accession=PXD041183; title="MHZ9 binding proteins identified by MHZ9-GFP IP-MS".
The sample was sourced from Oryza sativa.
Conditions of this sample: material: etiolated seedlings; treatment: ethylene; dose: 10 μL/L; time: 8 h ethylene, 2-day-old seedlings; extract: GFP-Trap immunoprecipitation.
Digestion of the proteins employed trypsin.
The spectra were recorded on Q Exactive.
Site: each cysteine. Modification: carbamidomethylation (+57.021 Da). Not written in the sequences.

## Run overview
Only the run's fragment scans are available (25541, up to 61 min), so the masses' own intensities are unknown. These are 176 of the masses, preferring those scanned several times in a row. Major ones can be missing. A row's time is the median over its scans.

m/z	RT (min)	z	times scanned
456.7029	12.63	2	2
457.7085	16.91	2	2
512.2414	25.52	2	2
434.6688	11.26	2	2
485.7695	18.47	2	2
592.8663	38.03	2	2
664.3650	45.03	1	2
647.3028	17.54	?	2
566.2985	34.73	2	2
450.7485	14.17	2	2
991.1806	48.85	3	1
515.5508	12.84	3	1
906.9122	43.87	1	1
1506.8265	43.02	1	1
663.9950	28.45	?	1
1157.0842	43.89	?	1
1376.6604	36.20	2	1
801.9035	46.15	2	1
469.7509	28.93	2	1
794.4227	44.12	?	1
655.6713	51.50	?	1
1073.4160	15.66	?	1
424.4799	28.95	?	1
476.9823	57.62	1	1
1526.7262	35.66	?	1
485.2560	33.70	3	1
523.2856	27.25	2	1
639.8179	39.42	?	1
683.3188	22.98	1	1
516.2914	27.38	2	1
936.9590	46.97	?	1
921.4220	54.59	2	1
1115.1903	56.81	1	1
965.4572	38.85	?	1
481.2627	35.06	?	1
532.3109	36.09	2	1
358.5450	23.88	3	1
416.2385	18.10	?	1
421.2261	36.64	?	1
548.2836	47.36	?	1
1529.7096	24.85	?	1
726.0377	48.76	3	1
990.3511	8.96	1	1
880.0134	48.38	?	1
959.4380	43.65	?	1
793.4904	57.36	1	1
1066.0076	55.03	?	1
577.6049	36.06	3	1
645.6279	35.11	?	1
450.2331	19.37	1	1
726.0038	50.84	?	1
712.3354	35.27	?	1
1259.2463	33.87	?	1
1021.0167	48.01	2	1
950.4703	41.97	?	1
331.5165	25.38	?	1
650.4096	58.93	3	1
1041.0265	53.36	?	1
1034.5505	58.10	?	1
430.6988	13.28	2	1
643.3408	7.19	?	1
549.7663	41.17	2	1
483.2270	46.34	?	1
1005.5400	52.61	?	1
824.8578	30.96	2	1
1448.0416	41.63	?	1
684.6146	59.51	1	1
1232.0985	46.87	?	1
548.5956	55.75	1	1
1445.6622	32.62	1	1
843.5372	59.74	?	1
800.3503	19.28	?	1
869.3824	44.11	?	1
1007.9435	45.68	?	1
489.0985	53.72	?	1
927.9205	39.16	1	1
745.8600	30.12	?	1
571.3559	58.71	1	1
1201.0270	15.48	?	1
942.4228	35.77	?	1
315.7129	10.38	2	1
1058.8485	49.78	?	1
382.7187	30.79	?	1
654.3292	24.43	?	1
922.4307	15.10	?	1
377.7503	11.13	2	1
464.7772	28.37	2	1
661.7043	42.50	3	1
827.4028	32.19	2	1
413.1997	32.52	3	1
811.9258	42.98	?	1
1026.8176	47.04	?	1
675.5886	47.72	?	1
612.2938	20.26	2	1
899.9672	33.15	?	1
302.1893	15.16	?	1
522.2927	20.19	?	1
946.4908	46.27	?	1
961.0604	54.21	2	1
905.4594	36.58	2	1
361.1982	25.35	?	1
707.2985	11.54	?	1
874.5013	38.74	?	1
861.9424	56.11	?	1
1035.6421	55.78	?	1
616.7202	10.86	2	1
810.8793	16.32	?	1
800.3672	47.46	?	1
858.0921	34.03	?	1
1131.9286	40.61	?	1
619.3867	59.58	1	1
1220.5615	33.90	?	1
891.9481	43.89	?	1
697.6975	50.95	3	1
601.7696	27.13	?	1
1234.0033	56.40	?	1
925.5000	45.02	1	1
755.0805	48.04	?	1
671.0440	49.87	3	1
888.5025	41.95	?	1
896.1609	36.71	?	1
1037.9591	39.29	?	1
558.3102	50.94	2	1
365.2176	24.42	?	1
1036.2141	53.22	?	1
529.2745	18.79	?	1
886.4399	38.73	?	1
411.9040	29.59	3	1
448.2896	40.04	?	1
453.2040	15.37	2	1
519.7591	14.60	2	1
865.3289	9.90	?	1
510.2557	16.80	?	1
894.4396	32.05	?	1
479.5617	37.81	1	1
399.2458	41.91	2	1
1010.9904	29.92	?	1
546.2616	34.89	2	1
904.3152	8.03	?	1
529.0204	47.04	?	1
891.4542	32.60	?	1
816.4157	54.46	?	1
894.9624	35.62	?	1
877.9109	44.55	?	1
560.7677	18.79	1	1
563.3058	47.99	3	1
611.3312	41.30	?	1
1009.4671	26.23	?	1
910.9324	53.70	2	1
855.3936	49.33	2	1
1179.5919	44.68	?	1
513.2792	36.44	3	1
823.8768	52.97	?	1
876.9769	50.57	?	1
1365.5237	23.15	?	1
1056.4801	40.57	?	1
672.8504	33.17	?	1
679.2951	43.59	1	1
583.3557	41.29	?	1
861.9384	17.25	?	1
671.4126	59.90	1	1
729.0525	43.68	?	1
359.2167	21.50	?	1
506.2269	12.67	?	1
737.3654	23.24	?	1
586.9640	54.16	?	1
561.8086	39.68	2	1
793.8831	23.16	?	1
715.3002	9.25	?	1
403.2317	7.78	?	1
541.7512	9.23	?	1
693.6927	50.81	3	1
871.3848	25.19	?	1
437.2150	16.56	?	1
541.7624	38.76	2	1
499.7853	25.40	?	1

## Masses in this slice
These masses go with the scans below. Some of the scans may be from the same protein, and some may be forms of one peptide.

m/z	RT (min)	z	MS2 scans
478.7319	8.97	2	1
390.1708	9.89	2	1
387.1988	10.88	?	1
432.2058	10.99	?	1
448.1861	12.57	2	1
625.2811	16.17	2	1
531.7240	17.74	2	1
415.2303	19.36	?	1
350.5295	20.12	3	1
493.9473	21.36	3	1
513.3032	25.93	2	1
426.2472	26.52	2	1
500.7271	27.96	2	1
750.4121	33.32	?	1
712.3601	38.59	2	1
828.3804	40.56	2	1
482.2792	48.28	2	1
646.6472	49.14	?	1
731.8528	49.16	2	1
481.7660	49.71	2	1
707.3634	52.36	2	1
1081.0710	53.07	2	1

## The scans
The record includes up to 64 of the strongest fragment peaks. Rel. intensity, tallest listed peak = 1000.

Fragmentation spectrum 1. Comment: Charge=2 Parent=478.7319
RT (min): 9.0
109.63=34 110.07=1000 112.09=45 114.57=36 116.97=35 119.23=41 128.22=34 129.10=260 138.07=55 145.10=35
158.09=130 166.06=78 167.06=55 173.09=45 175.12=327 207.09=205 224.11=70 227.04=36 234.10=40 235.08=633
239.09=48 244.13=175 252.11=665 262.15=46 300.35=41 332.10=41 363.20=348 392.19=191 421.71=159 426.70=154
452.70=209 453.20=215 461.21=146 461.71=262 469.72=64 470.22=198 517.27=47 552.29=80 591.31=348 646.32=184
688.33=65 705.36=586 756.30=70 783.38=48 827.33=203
Possible identities:
1. NHNLDTSR 99%
Source protein: biotin synthase (P0666G10.131, A0A0N7KQ81)
Fragment assignments:
109.63=34(?) 110.07=1000(Imm-H) 112.09=45(Imm-R-NH3) 114.57=36(?) 116.97=35(?) 119.23=41(?) 128.22=34(?) 129.10=260(?) 138.07=55(?) 145.10=35(?)
158.09=130(y1-NH3+) 166.06=78(?) 167.06=55(?) 173.09=45(?) 175.12=327(y1+) 207.09=205(?) 224.11=70(a2+) 227.04=36(?) 234.10=40(b2-H2O+) 235.08=633(b2-NH3+)
239.09=48(?) 244.13=175(?) 252.11=665(b2+) 262.15=46(y2+) 300.35=41(?) 332.10=41(?) 363.20=348(y3+) 392.19=191(?) 421.71=159(y7++) 426.70=154(?)
452.70=209(?) 453.20=215(?) 461.21=146(?) 461.71=262(?) 469.72=64(prec-H2O++) 470.22=198(prec-NH3++) 517.27=47(?) 552.29=80(?) 591.31=348(y5+) 646.32=184(?)
688.33=65(y6-NH3+) 705.36=586(y6+) 756.30=70(?) 783.38=48(?) 827.33=203(?)

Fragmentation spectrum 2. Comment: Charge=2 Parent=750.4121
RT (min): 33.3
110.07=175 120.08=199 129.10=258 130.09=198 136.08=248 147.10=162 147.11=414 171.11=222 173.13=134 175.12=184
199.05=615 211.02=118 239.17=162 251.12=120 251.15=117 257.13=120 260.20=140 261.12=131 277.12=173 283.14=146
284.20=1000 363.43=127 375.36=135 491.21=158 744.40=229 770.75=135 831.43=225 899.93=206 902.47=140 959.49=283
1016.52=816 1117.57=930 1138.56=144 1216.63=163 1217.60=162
Possible identities:
1. VAIVTGGASGIGEAAAR 99%
Source protein: Hydroxysteroiddehydrogenase (OSJNBa0096I06.33, Q10B20)
Fragment assignments:
110.07=175(?) 120.08=199(?) 129.10=258(?) 130.09=198(?) 136.08=248(?) 147.10=162(?) 147.11=414(?) 171.11=222(b2+) 173.13=134(?) 175.12=184(y1+)
199.05=615(?) 211.02=118(?) 239.17=162(?) 251.12=120(?) 251.15=117(?) 257.13=120(?) 260.20=140(?) 261.12=131(?) 277.12=173(?) 283.14=146(?)
284.20=1000(b3+) 363.43=127(?) 375.36=135(?) 491.21=158(?) 744.40=229(y8+) 770.75=135(?) 831.43=225(y9+) 899.93=206(?) 902.47=140(y10+) 959.49=283(y11+)
1016.52=816(y12+) 1117.57=930(y13+) 1138.56=144(?) 1216.63=163(y14+) 1217.60=162(?)

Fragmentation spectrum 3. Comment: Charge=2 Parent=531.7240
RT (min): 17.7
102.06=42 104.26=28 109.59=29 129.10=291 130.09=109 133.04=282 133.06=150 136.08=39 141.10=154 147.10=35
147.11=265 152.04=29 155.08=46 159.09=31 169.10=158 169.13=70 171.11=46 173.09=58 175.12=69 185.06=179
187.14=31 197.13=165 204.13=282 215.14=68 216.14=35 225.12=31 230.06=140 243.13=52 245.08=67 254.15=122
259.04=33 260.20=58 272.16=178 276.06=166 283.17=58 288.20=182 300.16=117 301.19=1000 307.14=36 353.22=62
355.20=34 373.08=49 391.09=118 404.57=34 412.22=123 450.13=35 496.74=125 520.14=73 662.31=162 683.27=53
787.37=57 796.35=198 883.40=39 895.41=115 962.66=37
Possible identities:
1. CDDELEPGK 99%
Source protein: Bowman-Birk type proteinase inhibitor A (pinA, A5HEI2)
Fragment assignments:
102.06=42(Imm-E) 104.26=28(?) 109.59=29(?) 129.10=291(y1-H2O+) 130.09=109(y1-NH3+) 133.04=282(a1+) 133.06=150(?) 136.08=39(?) 141.10=154(?) 147.10=35(?)
147.11=265(y1+) 152.04=29(?) 155.08=46(int. PG) 159.09=31(?) 169.10=158(?) 169.13=70(?) 171.11=46(?) 173.09=58(?) 175.12=69(?) 185.06=179(?)
187.14=31(?) 197.13=165(?) 204.13=282(y2+) 215.14=68(int. EL-CO) 216.14=35(?) 225.12=31(int. EL-H2O) 230.06=140(?) 243.13=52(int. EL) 245.08=67(int. DE) 254.15=122(?)
259.04=33(?) 260.20=58(?) 272.16=178(y5++) 276.06=166(b2+) 283.17=58(y3-H2O+) 288.20=182(?) 300.16=117(?) 301.19=1000(y3+) 307.14=36(?) 353.22=62(?)
355.20=34(?) 373.08=49(b3-H2O+) 391.09=118(b3+) 404.57=34(?) 412.22=123(y4-H2O+) 450.13=35(?) 496.74=125(?) 520.14=73(b4+) 662.31=162(?) 683.27=53(?)
787.37=57(y7+) 796.35=198(?) 883.40=39(?) 895.41=115(?) 962.66=37(?)

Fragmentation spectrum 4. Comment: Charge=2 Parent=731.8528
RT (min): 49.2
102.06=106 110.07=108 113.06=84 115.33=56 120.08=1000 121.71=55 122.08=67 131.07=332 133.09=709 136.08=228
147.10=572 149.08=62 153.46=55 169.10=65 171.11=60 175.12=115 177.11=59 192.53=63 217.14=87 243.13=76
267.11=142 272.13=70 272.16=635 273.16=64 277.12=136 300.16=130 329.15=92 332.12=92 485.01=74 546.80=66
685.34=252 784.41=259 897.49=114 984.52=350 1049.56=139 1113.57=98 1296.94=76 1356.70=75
Possible identities:
1. DSFESLVMEHIR 95%
Source protein: Geranylgeranyl transferase type-2 subunit beta (Os08g0512300, A0A0P0XHI8)
Fragment assignments:
102.06=106(Imm-E) 110.07=108(Imm-H) 113.06=84(?) 115.33=56(?) 120.08=1000(Imm-F) 121.71=55(?) 122.08=67(?) 131.07=332(?) 133.09=709(?) 136.08=228(?)
147.10=572(?) 149.08=62(?) 153.46=55(?) 169.10=65(?) 171.11=60(?) 175.12=115(y1+) 177.11=59(?) 192.53=63(?) 217.14=87(?) 243.13=76(?)
267.11=142(?) 272.13=70(?) 272.16=635(?) 273.16=64(?) 277.12=136(?) 300.16=130(?) 329.15=92(?) 332.12=92(b3-H2O+) 485.01=74(?) 546.80=66(?)
685.34=252(y5+) 784.41=259(y6+) 897.49=114(y7+) 984.52=350(y8+) 1049.56=139(?) 1113.57=98(y9+) 1296.94=76(?) 1356.70=75(?)

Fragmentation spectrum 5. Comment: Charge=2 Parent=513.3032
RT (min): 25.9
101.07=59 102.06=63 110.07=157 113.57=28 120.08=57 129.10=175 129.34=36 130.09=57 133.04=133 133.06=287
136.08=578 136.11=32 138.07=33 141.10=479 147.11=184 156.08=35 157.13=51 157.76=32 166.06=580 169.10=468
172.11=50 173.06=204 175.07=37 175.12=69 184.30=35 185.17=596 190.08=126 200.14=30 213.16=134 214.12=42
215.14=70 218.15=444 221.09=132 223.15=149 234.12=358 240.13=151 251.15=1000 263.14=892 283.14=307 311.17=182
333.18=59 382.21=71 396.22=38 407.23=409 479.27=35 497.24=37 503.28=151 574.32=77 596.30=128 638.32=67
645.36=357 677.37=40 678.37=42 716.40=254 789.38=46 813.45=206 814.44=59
Possible identities:
1. LVPAAAAVDAK 99%
Source protein: 14-3-3-like protein GF14-A (GF14A, Q84J55)
Fragment assignments:
101.07=59(?) 102.06=63(?) 110.07=157(?) 113.57=28(?) 120.08=57(?) 129.10=175(y1-H2O+) 129.34=36(?) 130.09=57(y1-NH3+) 133.04=133(?) 133.06=287(?)
136.08=578(?) 136.11=32(?) 138.07=33(?) 141.10=479(?) 147.11=184(y1+) 156.08=35(?) 157.13=51(?) 157.76=32(?) 166.06=580(?) 169.10=468(?)
172.11=50(?) 173.06=204(?) 175.07=37(?) 175.12=69(?) 184.30=35(?) 185.17=596(a2+) 190.08=126(?) 200.14=30(y2-H2O+) 213.16=134(b2+) 214.12=42(int. AAA)
215.14=70(?) 218.15=444(y2+) 221.09=132(?) 223.15=149(?) 234.12=358(?) 240.13=151(int. PAA) 251.15=1000(?) 263.14=892(?) 283.14=307(?) 311.17=182(int. PAAA)
333.18=59(y3+) 382.21=71(int. PAAAA) 396.22=38(?) 407.23=409(y9++) 479.27=35(?) 497.24=37(?) 503.28=151(y5+) 574.32=77(y6+) 596.30=128(?) 638.32=67(?)
645.36=357(y7+) 677.37=40(?) 678.37=42(?) 716.40=254(y8+) 789.38=46(?) 813.45=206(y9+) 814.44=59(?)

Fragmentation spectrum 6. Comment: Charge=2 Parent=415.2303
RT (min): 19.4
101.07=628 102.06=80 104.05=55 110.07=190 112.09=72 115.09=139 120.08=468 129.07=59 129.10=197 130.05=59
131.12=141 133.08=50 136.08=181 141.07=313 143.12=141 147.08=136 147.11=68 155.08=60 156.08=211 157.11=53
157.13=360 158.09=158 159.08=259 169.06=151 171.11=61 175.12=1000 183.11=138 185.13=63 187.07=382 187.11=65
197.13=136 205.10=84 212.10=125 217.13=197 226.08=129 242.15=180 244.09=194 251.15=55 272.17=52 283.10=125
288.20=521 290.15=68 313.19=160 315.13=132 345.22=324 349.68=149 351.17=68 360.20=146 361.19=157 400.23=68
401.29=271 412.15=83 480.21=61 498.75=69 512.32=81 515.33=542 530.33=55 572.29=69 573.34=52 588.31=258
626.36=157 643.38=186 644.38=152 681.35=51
Possible identities:
1. ADQVAGLR 60%
2. other 40%
Source protein: Alpha-1,4 glucan phosphorylase (Os01g0851700, Q8LQ33), if the peptide is right
Fragment assignments:
101.07=628(Imm-Q) 102.06=80(?) 104.05=55(?) 110.07=190(?) 112.09=72(Imm-R-NH3) 115.09=139(?) 120.08=468(?) 129.07=59(?) 129.10=197(?) 130.05=59(?)
131.12=141(?) 133.08=50(?) 136.08=181(?) 141.07=313(?) 143.12=141(?) 147.08=136(?) 147.11=68(?) 155.08=60(?) 156.08=211(?) 157.11=53(y1-H2O+)
157.13=360(?) 158.09=158(y1-NH3+) 159.08=259(a2+) 169.06=151(b2-H2O+) 171.11=61(?) 175.12=1000(y1+) 183.11=138(?) 185.13=63(?) 187.07=382(b2+) 187.11=65(?)
197.13=136(?) 205.10=84(?) 212.10=125(?) 217.13=197(?) 226.08=129(?) 242.15=180(int. AGL) 244.09=194(?) 251.15=55(?) 272.17=52(?) 283.10=125(?)
288.20=521(y2+) 290.15=68(?) 313.19=160(?) 315.13=132(b3+) 345.22=324(y3+) 349.68=149(?) 351.17=68(?) 360.20=146(?) 361.19=157(?) 400.23=68(?)
401.29=271(?) 412.15=83(?) 480.21=61(?) 498.75=69(?) 512.32=81(?) 515.33=542(y5+) 530.33=55(?) 572.29=69(?) 573.34=52(?) 588.31=258(?)
626.36=157(y6-NH3+) 643.38=186(y6+) 644.38=152(?) 681.35=51(?)

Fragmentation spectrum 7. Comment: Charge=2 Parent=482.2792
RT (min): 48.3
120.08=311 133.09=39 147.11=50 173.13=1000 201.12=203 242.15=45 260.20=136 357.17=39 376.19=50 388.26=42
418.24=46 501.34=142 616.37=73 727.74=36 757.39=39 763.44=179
Possible identities:
1. SLFDIQIK 90%
2. ISDFGLAIK 5%
Another sequence also explains some of the peaks.
Source protein: Alpha-1,4 glucan phosphorylase (Os01g0851700, Q8LQ33)
Fragment assignments for the first candidate:
120.08=311(Imm-F) 133.09=39(?) 147.11=50(y1+) 173.13=1000(a2+) 201.12=203(b2+) 242.15=45(int. IQ) 260.20=136(y2+) 357.17=39(int. DIQ) 376.19=50(int. LFD) 388.26=42(?)
418.24=46(?) 501.34=142(y4+) 616.37=73(y5+) 727.74=36(?) 757.39=39(?) 763.44=179(y6+)

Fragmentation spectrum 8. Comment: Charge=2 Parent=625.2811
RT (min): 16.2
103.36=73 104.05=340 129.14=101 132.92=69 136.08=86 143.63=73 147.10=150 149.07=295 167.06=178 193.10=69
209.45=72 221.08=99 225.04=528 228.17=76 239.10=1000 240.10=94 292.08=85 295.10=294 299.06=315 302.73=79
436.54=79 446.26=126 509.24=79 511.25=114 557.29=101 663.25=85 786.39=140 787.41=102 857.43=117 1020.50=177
Possible identities:
1. MCTAPDQPTTK 90%
Source protein: Bowman-Birk type proteinase inhibitor A (pinA, A5HEI2)
Fragment assignments:
103.36=73(?) 104.05=340(Imm-M) 129.14=101(?) 132.92=69(?) 136.08=86(?) 143.63=73(?) 147.10=150(?) 149.07=295(?) 167.06=178(?) 193.10=69(?)
209.45=72(?) 221.08=99(?) 225.04=528(?) 228.17=76(?) 239.10=1000(?) 240.10=94(?) 292.08=85(b2+) 295.10=294(?) 299.06=315(?) 302.73=79(?)
436.54=79(?) 446.26=126(y4+) 509.24=79(?) 511.25=114(?) 557.29=101(y5-NH3+) 663.25=85(?) 786.39=140(y7+) 787.41=102(?) 857.43=117(y8+) 1020.50=177(?)

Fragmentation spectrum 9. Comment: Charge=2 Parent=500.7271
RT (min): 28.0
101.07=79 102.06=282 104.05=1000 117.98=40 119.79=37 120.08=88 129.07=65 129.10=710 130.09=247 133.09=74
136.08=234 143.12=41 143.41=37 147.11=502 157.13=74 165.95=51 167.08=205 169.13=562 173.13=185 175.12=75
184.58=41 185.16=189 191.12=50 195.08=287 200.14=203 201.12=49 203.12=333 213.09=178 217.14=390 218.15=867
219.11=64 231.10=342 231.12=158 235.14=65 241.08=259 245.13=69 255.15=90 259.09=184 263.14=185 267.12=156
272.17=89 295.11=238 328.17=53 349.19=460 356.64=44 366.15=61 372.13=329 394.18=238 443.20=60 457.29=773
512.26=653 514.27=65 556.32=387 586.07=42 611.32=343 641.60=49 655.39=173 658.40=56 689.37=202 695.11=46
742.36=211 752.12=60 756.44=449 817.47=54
Possible identities:
1. EEMVYMAK 99%
Source protein: 14-3-3-like protein GF14-A (GF14A, Q84J55)
Fragment assignments:
101.07=79(?) 102.06=282(a1+) 104.05=1000(Imm-M) 117.98=40(?) 119.79=37(?) 120.08=88(?) 129.07=65(?) 129.10=710(y1-H2O+) 130.09=247(y1-NH3+) 133.09=74(?)
136.08=234(Imm-Y) 143.12=41(?) 143.41=37(?) 147.11=502(y1+) 157.13=74(?) 165.95=51(?) 167.08=205(?) 169.13=562(?) 173.13=185(?) 175.12=75(?)
184.58=41(?) 185.16=189(?) 191.12=50(?) 195.08=287(?) 200.14=203(y2-H2O+) 201.12=49(y2-NH3+) 203.12=333(int. MV-CO) 213.09=178(?) 217.14=390(?) 218.15=867(y2+)
219.11=64(?) 231.10=342(a2+) 231.12=158(int. MV) 235.14=65(int. VY-CO) 241.08=259(b2-H2O+) 245.13=69(?) 255.15=90(?) 259.09=184(b2+) 263.14=185(int. VY) 267.12=156(int. YM-CO)
272.17=89(?) 295.11=238(int. YM) 328.17=53(?) 349.19=460(y3+) 356.64=44(?) 366.15=61(int. YMA) 372.13=329(b3-H2O+) 394.18=238(int. MVY) 443.20=60(?) 457.29=773(?)
512.26=653(y4+) 514.27=65(?) 556.32=387(?) 586.07=42(?) 611.32=343(y5+) 641.60=49(?) 655.39=173(?) 658.40=56(?) 689.37=202(?) 695.11=46(?)
742.36=211(y6+) 752.12=60(?) 756.44=449(?) 817.47=54(?)

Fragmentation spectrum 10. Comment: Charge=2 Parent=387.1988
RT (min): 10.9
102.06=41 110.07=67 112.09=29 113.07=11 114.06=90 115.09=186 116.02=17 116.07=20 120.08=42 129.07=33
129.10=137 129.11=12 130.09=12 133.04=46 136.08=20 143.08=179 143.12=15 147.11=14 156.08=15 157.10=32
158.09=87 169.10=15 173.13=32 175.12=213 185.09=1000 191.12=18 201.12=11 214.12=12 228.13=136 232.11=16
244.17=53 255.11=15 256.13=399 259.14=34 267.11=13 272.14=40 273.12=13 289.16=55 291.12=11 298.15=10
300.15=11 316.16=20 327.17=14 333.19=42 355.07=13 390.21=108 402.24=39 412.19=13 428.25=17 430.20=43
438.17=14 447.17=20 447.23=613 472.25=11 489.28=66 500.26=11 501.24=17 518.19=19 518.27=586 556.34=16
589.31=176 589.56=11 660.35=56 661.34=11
Possible identities:
1. [+42.0106]-AAAAGGGTR 99%
Source protein: 14-3-3-like protein GF14-A (GF14A, Q84J55)
Fragment assignments:
102.06=41(?) 110.07=67(?) 112.09=29(Imm-R-NH3) 113.07=11(?) 114.06=90(b1+) 115.09=186(int. AA-CO) 116.02=17(?) 116.07=20(?) 120.08=42(?) 129.07=33(int. AG)
129.10=137(?) 129.11=12(Imm-R) 130.09=12(?) 133.04=46(?) 136.08=20(?) 143.08=179(int. AA) 143.12=15(?) 147.11=14(?) 156.08=15(?) 157.10=32(a2+)
158.09=87(y1-NH3+) 169.10=15(?) 173.13=32(?) 175.12=213(y1+) 185.09=1000(b2+) 191.12=18(?) 201.12=11(?) 214.12=12(int. AAA) 228.13=136(a3+) 232.11=16(?)
244.17=53(?) 255.11=15(?) 256.13=399(b3+) 259.14=34(y2-NH3+) 267.11=13(?) 272.14=40(?) 273.12=13(int. GGGT) 289.16=55(?) 291.12=11(?) 298.15=10(?)
300.15=11(?) 316.16=20(y3-NH3+) 327.17=14(b4+) 333.19=42(y3+) 355.07=13(?) 390.21=108(y4+) 402.24=39(?) 412.19=13(?) 428.25=17(?) 430.20=43(y5-NH3+)
438.17=14(?) 447.17=20(?) 447.23=613(y5+) 472.25=11(?) 489.28=66(?) 500.26=11(y6-H2O+) 501.24=17(y6-NH3+) 518.19=19(?) 518.27=586(y6+) 556.34=16(?)
589.31=176(y7+) 589.56=11(?) 660.35=56(y8+) 661.34=11(?)

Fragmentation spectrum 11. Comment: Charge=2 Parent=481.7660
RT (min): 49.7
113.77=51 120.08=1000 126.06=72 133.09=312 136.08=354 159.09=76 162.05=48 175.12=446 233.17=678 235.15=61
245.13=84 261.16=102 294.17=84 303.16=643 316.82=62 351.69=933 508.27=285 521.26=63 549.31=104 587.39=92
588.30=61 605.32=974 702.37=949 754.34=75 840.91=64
Possible identities:
1. IFPPFWR 95%
Source protein: Bowman-Birk type proteinase inhibitor A (pinA, A5HEI2)
Fragment assignments:
113.77=51(?) 120.08=1000(Imm-F) 126.06=72(?) 133.09=312(?) 136.08=354(?) 159.09=76(Imm-W) 162.05=48(?) 175.12=446(y1+) 233.17=678(a2+) 235.15=61(?)
245.13=84(int. FP) 261.16=102(b2+) 294.17=84(?) 303.16=643(y4++) 316.82=62(?) 351.69=933(y5++) 508.27=285(y3+) 521.26=63(?) 549.31=104(?) 587.39=92(?)
588.30=61(y4-NH3+) 605.32=974(y4+) 702.37=949(y5+) 754.34=75(?) 840.91=64(?)

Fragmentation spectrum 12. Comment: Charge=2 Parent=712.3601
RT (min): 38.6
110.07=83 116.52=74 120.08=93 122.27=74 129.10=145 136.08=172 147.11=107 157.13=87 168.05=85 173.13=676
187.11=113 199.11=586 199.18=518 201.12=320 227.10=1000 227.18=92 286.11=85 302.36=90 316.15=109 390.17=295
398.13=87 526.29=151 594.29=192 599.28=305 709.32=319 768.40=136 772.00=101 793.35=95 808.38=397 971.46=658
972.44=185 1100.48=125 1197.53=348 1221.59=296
Possible identities:
1. LLPEYVDSSCIK 99%
Source protein: Aldehyde dehydrogenase (LOC_Os11g08300, Q53P72)
Fragment assignments:
110.07=83(?) 116.52=74(?) 120.08=93(?) 122.27=74(?) 129.10=145(y1-H2O+) 136.08=172(Imm-Y) 147.11=107(y1+) 157.13=87(?) 168.05=85(?) 173.13=676(?)
187.11=113(?) 199.11=586(?) 199.18=518(a2+) 201.12=320(?) 227.10=1000(?) 227.18=92(b2+) 286.11=85(?) 302.36=90(?) 316.15=109(?) 390.17=295(int. PEY)
398.13=87(?) 526.29=151(?) 594.29=192(y5+) 599.28=305(y10++) 709.32=319(y6+) 768.40=136(?) 772.00=101(?) 793.35=95(?) 808.38=397(y7+) 971.46=658(y8+)
972.44=185(?) 1100.48=125(y9+) 1197.53=348(y10+) 1221.59=296(?)

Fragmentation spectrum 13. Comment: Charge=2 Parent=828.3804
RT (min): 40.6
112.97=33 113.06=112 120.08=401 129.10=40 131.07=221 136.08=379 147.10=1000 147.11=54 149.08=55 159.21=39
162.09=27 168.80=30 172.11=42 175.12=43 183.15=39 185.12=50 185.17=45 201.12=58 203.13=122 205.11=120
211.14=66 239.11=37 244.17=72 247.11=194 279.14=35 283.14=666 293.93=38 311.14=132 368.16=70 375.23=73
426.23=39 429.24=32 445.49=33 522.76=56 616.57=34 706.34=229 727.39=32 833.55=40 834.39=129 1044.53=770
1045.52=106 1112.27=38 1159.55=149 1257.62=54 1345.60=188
Possible identities:
1. FYGEDPLQSEDLSR 99%
Source protein: Aldehyde dehydrogenase (LOC_Os11g08300, Q53P72)
Fragment assignments:
112.97=33(?) 113.06=112(?) 120.08=401(Imm-F) 129.10=40(?) 131.07=221(?) 136.08=379(Imm-Y) 147.10=1000(?) 147.11=54(?) 149.08=55(?) 159.21=39(?)
162.09=27(?) 168.80=30(?) 172.11=42(?) 175.12=43(y1+) 183.15=39(int. PL-CO) 185.12=50(?) 185.17=45(?) 201.12=58(int. LS) 203.13=122(?) 205.11=120(?)
211.14=66(int. PL) 239.11=37(?) 244.17=72(?) 247.11=194(?) 279.14=35(?) 283.14=666(a2+) 293.93=38(?) 311.14=132(b2+) 368.16=70(b3+) 375.23=73(y3+)
426.23=39(int. PLQS) 429.24=32(?) 445.49=33(?) 522.76=56(y9++) 616.57=34(?) 706.34=229(y6+) 727.39=32(?) 833.55=40(?) 834.39=129(y7+) 1044.53=770(y9+)
1045.52=106(?) 1112.27=38(?) 1159.55=149(y10+) 1257.62=54(?) 1345.60=188(y12+)

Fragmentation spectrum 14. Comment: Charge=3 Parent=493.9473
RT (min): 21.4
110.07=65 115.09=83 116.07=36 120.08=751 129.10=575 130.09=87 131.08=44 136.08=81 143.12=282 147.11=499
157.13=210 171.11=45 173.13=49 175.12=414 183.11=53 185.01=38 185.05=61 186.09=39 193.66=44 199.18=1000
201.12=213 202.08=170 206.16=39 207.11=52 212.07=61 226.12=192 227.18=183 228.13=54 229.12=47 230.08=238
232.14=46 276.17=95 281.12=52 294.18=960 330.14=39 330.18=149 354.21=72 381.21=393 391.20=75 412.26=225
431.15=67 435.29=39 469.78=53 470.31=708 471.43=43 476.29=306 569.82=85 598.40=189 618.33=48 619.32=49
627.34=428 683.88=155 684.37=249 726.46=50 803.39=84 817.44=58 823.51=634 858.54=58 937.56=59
Possible identities:
1. ILDNSNPQKPVVR 99%
Source protein: Alpha-1,4 glucan phosphorylase (Os01g0851700, Q8LQ33)
Fragment assignments:
110.07=65(?) 115.09=83(?) 116.07=36(?) 120.08=751(?) 129.10=575(?) 130.09=87(?) 131.08=44(?) 136.08=81(?) 143.12=282(?) 147.11=499(?)
157.13=210(?) 171.11=45(?) 173.13=49(?) 175.12=414(y1+) 183.11=53(?) 185.01=38(?) 185.05=61(?) 186.09=39(?) 193.66=44(?) 199.18=1000(a2+)
201.12=213(?) 202.08=170(?) 206.16=39(?) 207.11=52(?) 212.07=61(?) 226.12=192(?) 227.18=183(b2+) 228.13=54(?) 229.12=47(?) 230.08=238(?)
232.14=46(?) 276.17=95(?) 281.12=52(?) 294.18=960(?) 330.14=39(?) 330.18=149(?) 354.21=72(int. PQK) 381.21=393(?) 391.20=75(?) 412.26=225(y7++)
431.15=67(int. DNSN) 435.29=39(?) 469.78=53(?) 470.31=708(y4+) 471.43=43(?) 476.29=306(?) 569.82=85(y10++) 598.40=189(y5+) 618.33=48(y11-H2O++) 619.32=49(?)
627.34=428(y11++) 683.88=155(y12++) 684.37=249(?) 726.46=50(y6+) 803.39=84(?) 817.44=58(?) 823.51=634(y7+) 858.54=58(?) 937.56=59(y8+)

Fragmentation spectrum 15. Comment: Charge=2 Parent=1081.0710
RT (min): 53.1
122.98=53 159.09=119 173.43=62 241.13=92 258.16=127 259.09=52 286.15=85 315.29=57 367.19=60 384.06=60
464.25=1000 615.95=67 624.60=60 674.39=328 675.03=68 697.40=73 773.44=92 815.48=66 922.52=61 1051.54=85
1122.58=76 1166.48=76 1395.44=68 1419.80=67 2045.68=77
Possible identities:
1. WVGGEVLNALAYDVPIPGYK 90%
Source protein: Alpha-1,4 glucan phosphorylase (Os01g0851700, Q8LQ33)
Fragment assignments:
122.98=53(?) 159.09=119(Imm-W) 173.43=62(?) 241.13=92(?) 258.16=127(a2+) 259.09=52(?) 286.15=85(b2+) 315.29=57(?) 367.19=60(y3+) 384.06=60(?)
464.25=1000(y4+) 615.95=67(?) 624.60=60(?) 674.39=328(y6+) 675.03=68(?) 697.40=73(?) 773.44=92(y7+) 815.48=66(?) 922.52=61(?) 1051.54=85(y9+)
1122.58=76(y10+) 1166.48=76(?) 1395.44=68(?) 1419.80=67(?) 2045.68=77(?)

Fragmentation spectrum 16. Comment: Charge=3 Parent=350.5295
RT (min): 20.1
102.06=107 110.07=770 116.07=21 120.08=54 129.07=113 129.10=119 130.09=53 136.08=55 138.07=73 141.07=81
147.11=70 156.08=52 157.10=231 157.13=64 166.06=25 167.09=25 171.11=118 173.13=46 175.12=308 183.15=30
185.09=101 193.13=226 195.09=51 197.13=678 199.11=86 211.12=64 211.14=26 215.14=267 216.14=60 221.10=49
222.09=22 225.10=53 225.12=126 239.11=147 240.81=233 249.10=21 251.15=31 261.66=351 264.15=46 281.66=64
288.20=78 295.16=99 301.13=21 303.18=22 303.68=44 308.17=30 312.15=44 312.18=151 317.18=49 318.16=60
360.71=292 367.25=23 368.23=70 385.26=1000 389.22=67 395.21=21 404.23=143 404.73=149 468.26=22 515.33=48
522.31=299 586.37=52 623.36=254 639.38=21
Possible identities:
1. ELSPTHPIR 99%
Source protein: 14-3-3-like protein GF14-A (GF14A, Q84J55)
Fragment assignments:
102.06=107(a1+) 110.07=770(Imm-H) 116.07=21(?) 120.08=54(?) 129.07=113(?) 129.10=119(?) 130.09=53(?) 136.08=55(?) 138.07=73(?) 141.07=81(?)
147.11=70(?) 156.08=52(?) 157.10=231(int. SP-CO) 157.13=64(?) 166.06=25(?) 167.09=25(?) 171.11=118(int. PT-CO) 173.13=46(?) 175.12=308(y1+) 183.15=30(int. PI-CO)
185.09=101(int. SP) 193.13=226(y3++) 195.09=51(?) 197.13=678(?) 199.11=86(int. PT) 211.12=64(int. TH-CO) 211.14=26(int. PI) 215.14=267(a2+) 216.14=60(?) 221.10=49(int. TH-H2O)
222.09=22(?) 225.10=53(?) 225.12=126(b2-H2O+) 239.11=147(int. TH) 240.81=233(y6+++) 249.10=21(?) 251.15=31(?) 261.66=351(y4++) 264.15=46(?) 281.66=64(?)
288.20=78(y2+) 295.16=99(?) 301.13=21(?) 303.18=22(y5-H2O++) 303.68=44(?) 308.17=30(?) 312.15=44(b3-H2O+) 312.18=151(y5++) 317.18=49(?) 318.16=60(?)
360.71=292(y6++) 367.25=23(y3-H2O+) 368.23=70(y3-NH3+) 385.26=1000(y3+) 389.22=67(?) 395.21=21(?) 404.23=143(y7++) 404.73=149(y7++ 13C) 468.26=22(?) 515.33=48(?)
522.31=299(y4+) 586.37=52(?) 623.36=254(y5+) 639.38=21(?)

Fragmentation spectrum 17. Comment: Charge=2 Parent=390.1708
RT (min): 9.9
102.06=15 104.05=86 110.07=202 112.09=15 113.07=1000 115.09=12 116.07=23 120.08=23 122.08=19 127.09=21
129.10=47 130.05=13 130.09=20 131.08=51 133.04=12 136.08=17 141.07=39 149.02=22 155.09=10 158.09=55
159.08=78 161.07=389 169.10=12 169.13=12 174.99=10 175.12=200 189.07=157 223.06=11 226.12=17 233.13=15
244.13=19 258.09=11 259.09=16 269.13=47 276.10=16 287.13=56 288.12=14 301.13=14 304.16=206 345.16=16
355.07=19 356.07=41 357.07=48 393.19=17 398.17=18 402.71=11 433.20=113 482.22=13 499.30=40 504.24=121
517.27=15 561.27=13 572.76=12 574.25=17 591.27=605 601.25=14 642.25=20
Possible identities:
1. GMSAEER 99%
Source protein: Alpha-1,4 glucan phosphorylase (Os01g0851700, Q8LQ33)
Fragment assignments:
102.06=15(Imm-E) 104.05=86(Imm-M) 110.07=202(?) 112.09=15(Imm-R-NH3) 113.07=1000(?) 115.09=12(?) 116.07=23(?) 120.08=23(?) 122.08=19(?) 127.09=21(?)
129.10=47(?) 130.05=13(?) 130.09=20(?) 131.08=51(int. SA-CO) 133.04=12(?) 136.08=17(?) 141.07=39(int. SA-H2O) 149.02=22(?) 155.09=10(?) 158.09=55(y1-NH3+)
159.08=78(int. SA) 161.07=389(a2+) 169.10=12(?) 169.13=12(?) 174.99=10(?) 175.12=200(y1+) 189.07=157(b2+) 223.06=11(?) 226.12=17(?) 233.13=15(?)
244.13=19(?) 258.09=11(b3-H2O+) 259.09=16(int. EE) 269.13=47(?) 276.10=16(b3+) 287.13=56(y2-NH3+) 288.12=14(int. SAE) 301.13=14(?) 304.16=206(y2+) 345.16=16(?)
355.07=19(?) 356.07=41(?) 357.07=48(?) 393.19=17(?) 398.17=18(?) 402.71=11(?) 433.20=113(y3+) 482.22=13(?) 499.30=40(?) 504.24=121(y4+)
517.27=15(?) 561.27=13(?) 572.76=12(?) 574.25=17(y5-NH3+) 591.27=605(y5+) 601.25=14(?) 642.25=20(?)

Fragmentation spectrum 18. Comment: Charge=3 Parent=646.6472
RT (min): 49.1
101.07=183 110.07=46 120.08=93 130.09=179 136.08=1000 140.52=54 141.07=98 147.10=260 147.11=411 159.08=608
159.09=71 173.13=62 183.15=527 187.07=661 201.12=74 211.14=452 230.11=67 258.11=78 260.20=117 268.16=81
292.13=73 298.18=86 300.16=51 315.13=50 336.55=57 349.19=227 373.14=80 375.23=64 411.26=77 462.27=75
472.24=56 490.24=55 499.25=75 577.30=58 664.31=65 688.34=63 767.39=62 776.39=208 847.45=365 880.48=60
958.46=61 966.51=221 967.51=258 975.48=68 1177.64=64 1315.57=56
Possible identities:
1. DAADATLAAYQAAQDIAMK 99%
Source protein: 14-3-3-like protein GF14-A (GF14A, Q84J55)
Fragment assignments:
101.07=183(Imm-Q) 110.07=46(?) 120.08=93(?) 130.09=179(y1-NH3+) 136.08=1000(Imm-Y) 140.52=54(?) 141.07=98(?) 147.10=260(?) 147.11=411(y1+) 159.08=608(a2+)
159.09=71(?) 173.13=62(?) 183.15=527(?) 187.07=661(b2+) 201.12=74(?) 211.14=452(?) 230.11=67(a3+) 258.11=78(b3+) 260.20=117(?) 268.16=81(?)
292.13=73(int. YQ) 298.18=86(?) 300.16=51(?) 315.13=50(int. AQD) 336.55=57(?) 349.19=227(y3+) 373.14=80(b4+) 375.23=64(?) 411.26=77(?) 462.27=75(y4+)
472.24=56(?) 490.24=55(?) 499.25=75(?) 577.30=58(y5+) 664.31=65(?) 688.34=63(y6-NH3+) 767.39=62(?) 776.39=208(y7+) 847.45=365(y8+) 880.48=60(?)
958.46=61(y9-NH3+) 966.51=221(?) 967.51=258(?) 975.48=68(y9+) 1177.64=64(?) 1315.57=56(?)

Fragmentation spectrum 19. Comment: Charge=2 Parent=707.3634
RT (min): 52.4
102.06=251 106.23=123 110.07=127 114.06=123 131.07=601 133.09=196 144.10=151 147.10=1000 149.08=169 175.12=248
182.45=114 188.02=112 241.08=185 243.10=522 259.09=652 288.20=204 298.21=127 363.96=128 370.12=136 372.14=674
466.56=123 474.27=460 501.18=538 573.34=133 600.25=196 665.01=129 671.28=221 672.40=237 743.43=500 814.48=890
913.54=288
Possible identities:
1. [+42.0106]-AEEEVAAVVGELR 99%
Source protein: Aldehyde dehydrogenase (LOC_Os11g08300, Q53P72)
Fragment assignments:
102.06=251(Imm-E) 106.23=123(?) 110.07=127(?) 114.06=123(b1+) 131.07=601(?) 133.09=196(?) 144.10=151(?) 147.10=1000(?) 149.08=169(?) 175.12=248(y1+)
182.45=114(?) 188.02=112(?) 241.08=185(int. EE-H2O) 243.10=522(b2+) 259.09=652(int. EE) 288.20=204(y2+) 298.21=127(?) 363.96=128(?) 370.12=136(?) 372.14=674(b3+)
466.56=123(?) 474.27=460(y4+) 501.18=538(b4+) 573.34=133(y5+) 600.25=196(b5+) 665.01=129(?) 671.28=221(b6+) 672.40=237(y6+) 743.43=500(y7+) 814.48=890(y8+)
913.54=288(y9+)

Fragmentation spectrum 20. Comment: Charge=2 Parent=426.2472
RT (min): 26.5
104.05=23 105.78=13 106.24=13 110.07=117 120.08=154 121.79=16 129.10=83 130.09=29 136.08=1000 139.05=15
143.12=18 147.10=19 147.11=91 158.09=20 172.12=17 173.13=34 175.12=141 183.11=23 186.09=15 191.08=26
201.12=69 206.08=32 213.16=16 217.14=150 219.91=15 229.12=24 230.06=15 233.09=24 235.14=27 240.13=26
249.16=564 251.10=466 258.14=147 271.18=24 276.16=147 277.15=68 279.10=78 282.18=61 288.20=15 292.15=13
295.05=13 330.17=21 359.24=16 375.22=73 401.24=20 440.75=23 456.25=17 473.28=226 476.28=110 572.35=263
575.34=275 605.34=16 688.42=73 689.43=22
Possible identities:
1. YIVTVEK 99%
Source protein: Geranylgeranyl transferase type-2 subunit beta (Os08g0512300, A0A0P0XHI8)
Fragment assignments:
104.05=23(?) 105.78=13(?) 106.24=13(?) 110.07=117(?) 120.08=154(?) 121.79=16(?) 129.10=83(y1-H2O+) 130.09=29(y1-NH3+) 136.08=1000(Imm-Y) 139.05=15(?)
143.12=18(?) 147.10=19(?) 147.11=91(y1+) 158.09=20(?) 172.12=17(?) 173.13=34(int. VT-CO) 175.12=141(?) 183.11=23(int. VT-H2O) 186.09=15(?) 191.08=26(?)
201.12=69(int. VT) 206.08=32(?) 213.16=16(int. IV) 217.14=150(?) 219.91=15(?) 229.12=24(int. VE) 230.06=15(?) 233.09=24(?) 235.14=27(?) 240.13=26(?)
249.16=564(a2+) 251.10=466(?) 258.14=147(y2-H2O+) 271.18=24(?) 276.16=147(y2+) 277.15=68(b2+) 279.10=78(?) 282.18=61(?) 288.20=15(?) 292.15=13(?)
295.05=13(?) 330.17=21(int. TVE) 359.24=16(?) 375.22=73(y3+) 401.24=20(?) 440.75=23(?) 456.25=17(?) 473.28=226(?) 476.28=110(y4+) 572.35=263(?)
575.34=275(y5+) 605.34=16(?) 688.42=73(y6+) 689.43=22(?)

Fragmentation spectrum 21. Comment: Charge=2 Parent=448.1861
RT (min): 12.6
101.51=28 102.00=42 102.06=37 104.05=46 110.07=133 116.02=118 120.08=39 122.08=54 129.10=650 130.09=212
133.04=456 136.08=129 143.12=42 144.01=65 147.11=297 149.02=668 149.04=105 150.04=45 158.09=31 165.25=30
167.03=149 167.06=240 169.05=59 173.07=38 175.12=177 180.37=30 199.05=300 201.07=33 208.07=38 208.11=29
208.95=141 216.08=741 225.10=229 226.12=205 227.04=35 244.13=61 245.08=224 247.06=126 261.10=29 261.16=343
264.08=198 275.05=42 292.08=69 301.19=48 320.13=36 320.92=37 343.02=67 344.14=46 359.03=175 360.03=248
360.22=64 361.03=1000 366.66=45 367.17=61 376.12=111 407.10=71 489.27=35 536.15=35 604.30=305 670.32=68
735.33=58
Possible identities:
1. CMDEVNK 99%
Source protein: Bowman-Birk type proteinase inhibitor A (pinA, A5HEI2)
Fragment assignments:
101.51=28(?) 102.00=42(?) 102.06=37(Imm-E) 104.05=46(Imm-M) 110.07=133(?) 116.02=118(?) 120.08=39(?) 122.08=54(?) 129.10=650(y1-H2O+) 130.09=212(y1-NH3+)
133.04=456(a1+) 136.08=129(?) 143.12=42(?) 144.01=65(?) 147.11=297(y1+) 149.02=668(?) 149.04=105(?) 150.04=45(?) 158.09=31(?) 165.25=30(?)
167.03=149(?) 167.06=240(?) 169.05=59(?) 173.07=38(?) 175.12=177(?) 180.37=30(?) 199.05=300(?) 201.07=33(?) 208.07=38(?) 208.11=29(?)
208.95=141(?) 216.08=741(?) 225.10=229(?) 226.12=205(?) 227.04=35(?) 244.13=61(y2-NH3+) 245.08=224(?) 247.06=126(?) 261.10=29(?) 261.16=343(y2+)
264.08=198(a2+) 275.05=42(?) 292.08=69(b2+) 301.19=48(?) 320.13=36(?) 320.92=37(?) 343.02=67(?) 344.14=46(int. DEV) 359.03=175(?) 360.03=248(?)
360.22=64(y3+) 361.03=1000(?) 366.66=45(?) 367.17=61(?) 376.12=111(int. MDE) 407.10=71(b3+) 489.27=35(y4+) 536.15=35(b4+) 604.30=305(y5+) 670.32=68(?)
735.33=58(y6+)

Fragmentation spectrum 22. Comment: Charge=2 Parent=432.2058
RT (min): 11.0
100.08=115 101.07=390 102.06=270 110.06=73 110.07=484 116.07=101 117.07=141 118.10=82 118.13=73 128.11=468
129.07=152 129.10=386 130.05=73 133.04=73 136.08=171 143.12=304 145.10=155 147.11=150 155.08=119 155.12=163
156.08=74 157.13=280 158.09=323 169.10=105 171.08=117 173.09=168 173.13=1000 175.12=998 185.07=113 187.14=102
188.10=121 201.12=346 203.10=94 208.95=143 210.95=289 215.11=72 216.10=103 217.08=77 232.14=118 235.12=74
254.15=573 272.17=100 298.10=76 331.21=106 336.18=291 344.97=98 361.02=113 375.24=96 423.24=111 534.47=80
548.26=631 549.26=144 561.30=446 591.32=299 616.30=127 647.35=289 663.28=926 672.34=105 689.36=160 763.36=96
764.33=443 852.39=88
Possible identities:
1. VTDGCVGR 99%
Source protein: Cysteine synthase (RCS1, Q9XEA6)
Fragment assignments:
100.08=115(?) 101.07=390(?) 102.06=270(?) 110.06=73(?) 110.07=484(?) 116.07=101(?) 117.07=141(?) 118.10=82(?) 118.13=73(?) 128.11=468(?)
129.07=152(?) 129.10=386(?) 130.05=73(?) 133.04=73(Imm-C(cam)) 136.08=171(?) 143.12=304(?) 145.10=155(?) 147.11=150(?) 155.08=119(?) 155.12=163(?)
156.08=74(?) 157.13=280(?) 158.09=323(y1-NH3+) 169.10=105(?) 171.08=117(?) 173.09=168(?) 173.13=1000(a2+) 175.12=998(y1+) 185.07=113(?) 187.14=102(?)
188.10=121(?) 201.12=346(b2+) 203.10=94(?) 208.95=143(?) 210.95=289(?) 215.11=72(y2-NH3+) 216.10=103(?) 217.08=77(?) 232.14=118(y2+) 235.12=74(?)
254.15=573(?) 272.17=100(?) 298.10=76(?) 331.21=106(y3+) 336.18=291(?) 344.97=98(?) 361.02=113(?) 375.24=96(?) 423.24=111(?) 534.47=80(?)
548.26=631(y5+) 549.26=144(?) 561.30=446(?) 591.32=299(?) 616.30=127(?) 647.35=289(?) 663.28=926(y6+) 672.34=105(?) 689.36=160(?) 763.36=96(?)
764.33=443(y7+) 852.39=88(?)

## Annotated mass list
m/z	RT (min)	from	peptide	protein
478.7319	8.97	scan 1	NHNLDTSR	biotin synthase (A0A0N7KQ81)
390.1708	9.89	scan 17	GMSAEER	Alpha-1,4 glucan phosphorylase (Q8LQ33)
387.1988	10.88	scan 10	[+42.0106]-AAAAGGGTR	GF14A
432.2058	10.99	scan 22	VTDGCVGR	RCS1
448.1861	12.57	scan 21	CMDEVNK	pinA
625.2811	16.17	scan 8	MCTAPDQPTTK	pinA
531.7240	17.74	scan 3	CDDELEPGK	pinA
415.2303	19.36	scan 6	ADQVAGLR (uncertain)	Alpha-1,4 glucan phosphorylase (Q8LQ33), if the peptide is right
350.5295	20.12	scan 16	ELSPTHPIR	GF14A
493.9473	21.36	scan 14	ILDNSNPQKPVVR	Alpha-1,4 glucan phosphorylase (Q8LQ33)
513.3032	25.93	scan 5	LVPAAAAVDAK	GF14A
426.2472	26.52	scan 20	YIVTVEK	Geranylgeranyl transferase type-2 subunit beta (A0A0P0XHI8)
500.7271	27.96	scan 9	EEMVYMAK	GF14A
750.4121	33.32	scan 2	VAIVTGGASGIGEAAAR	Hydroxysteroiddehydrogenase (Q10B20)
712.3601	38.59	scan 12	LLPEYVDSSCIK	Aldehyde dehydrogenase (Q53P72)
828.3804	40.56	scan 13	FYGEDPLQSEDLSR	Aldehyde dehydrogenase (Q53P72)
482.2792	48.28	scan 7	SLFDIQIK	Alpha-1,4 glucan phosphorylase (Q8LQ33)
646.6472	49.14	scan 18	DAADATLAAYQAAQDIAMK	GF14A
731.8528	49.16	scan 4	DSFESLVMEHIR	Geranylgeranyl transferase type-2 subunit beta (A0A0P0XHI8)
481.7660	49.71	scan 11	IFPPFWR	pinA
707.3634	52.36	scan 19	[+42.0106]-AEEEVAAVVGELR	Aldehyde dehydrogenase (Q53P72)
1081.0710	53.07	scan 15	WVGGEVLNALAYDVPIPGYK	Alpha-1,4 glucan phosphorylase (Q8LQ33)

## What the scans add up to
- Scans 3, 8, 11 and 21: 4 peptides of Bowman-Birk type proteinase inhibitor A (pinA, A5HEI2). These scans cover residues 107-117, 133-148 and 206-212 of its 251 residues.
- Scans 4 and 20: 2 peptides of Geranylgeranyl transferase type-2 subunit beta (Os08g0512300, A0A0P0XHI8). These scans cover residues 15-21 and 24-35 of its 319 residues.
- Scans 5, 9, 10, 16 and 18: 5 peptides of 14-3-3-like protein GF14-A (GF14A, Q84J55). These scans cover residues 2-18, 119-129 and 154-181 of its 264 residues.
- Scans 7, 14, 15 and 17: 4 peptides of Alpha-1,4 glucan phosphorylase (Os01g0851700, Q8LQ33). These scans cover residues 218-237, 431-443, 565-572 and 596-602 of its 841 residues. Scan 6 may belong here too.
- Scans 12, 13 and 19: 3 peptides of Aldehyde dehydrogenase (LOC_Os11g08300, Q53P72). These scans cover residues 2-14, 167-178 and 286-299 of its 494 residues.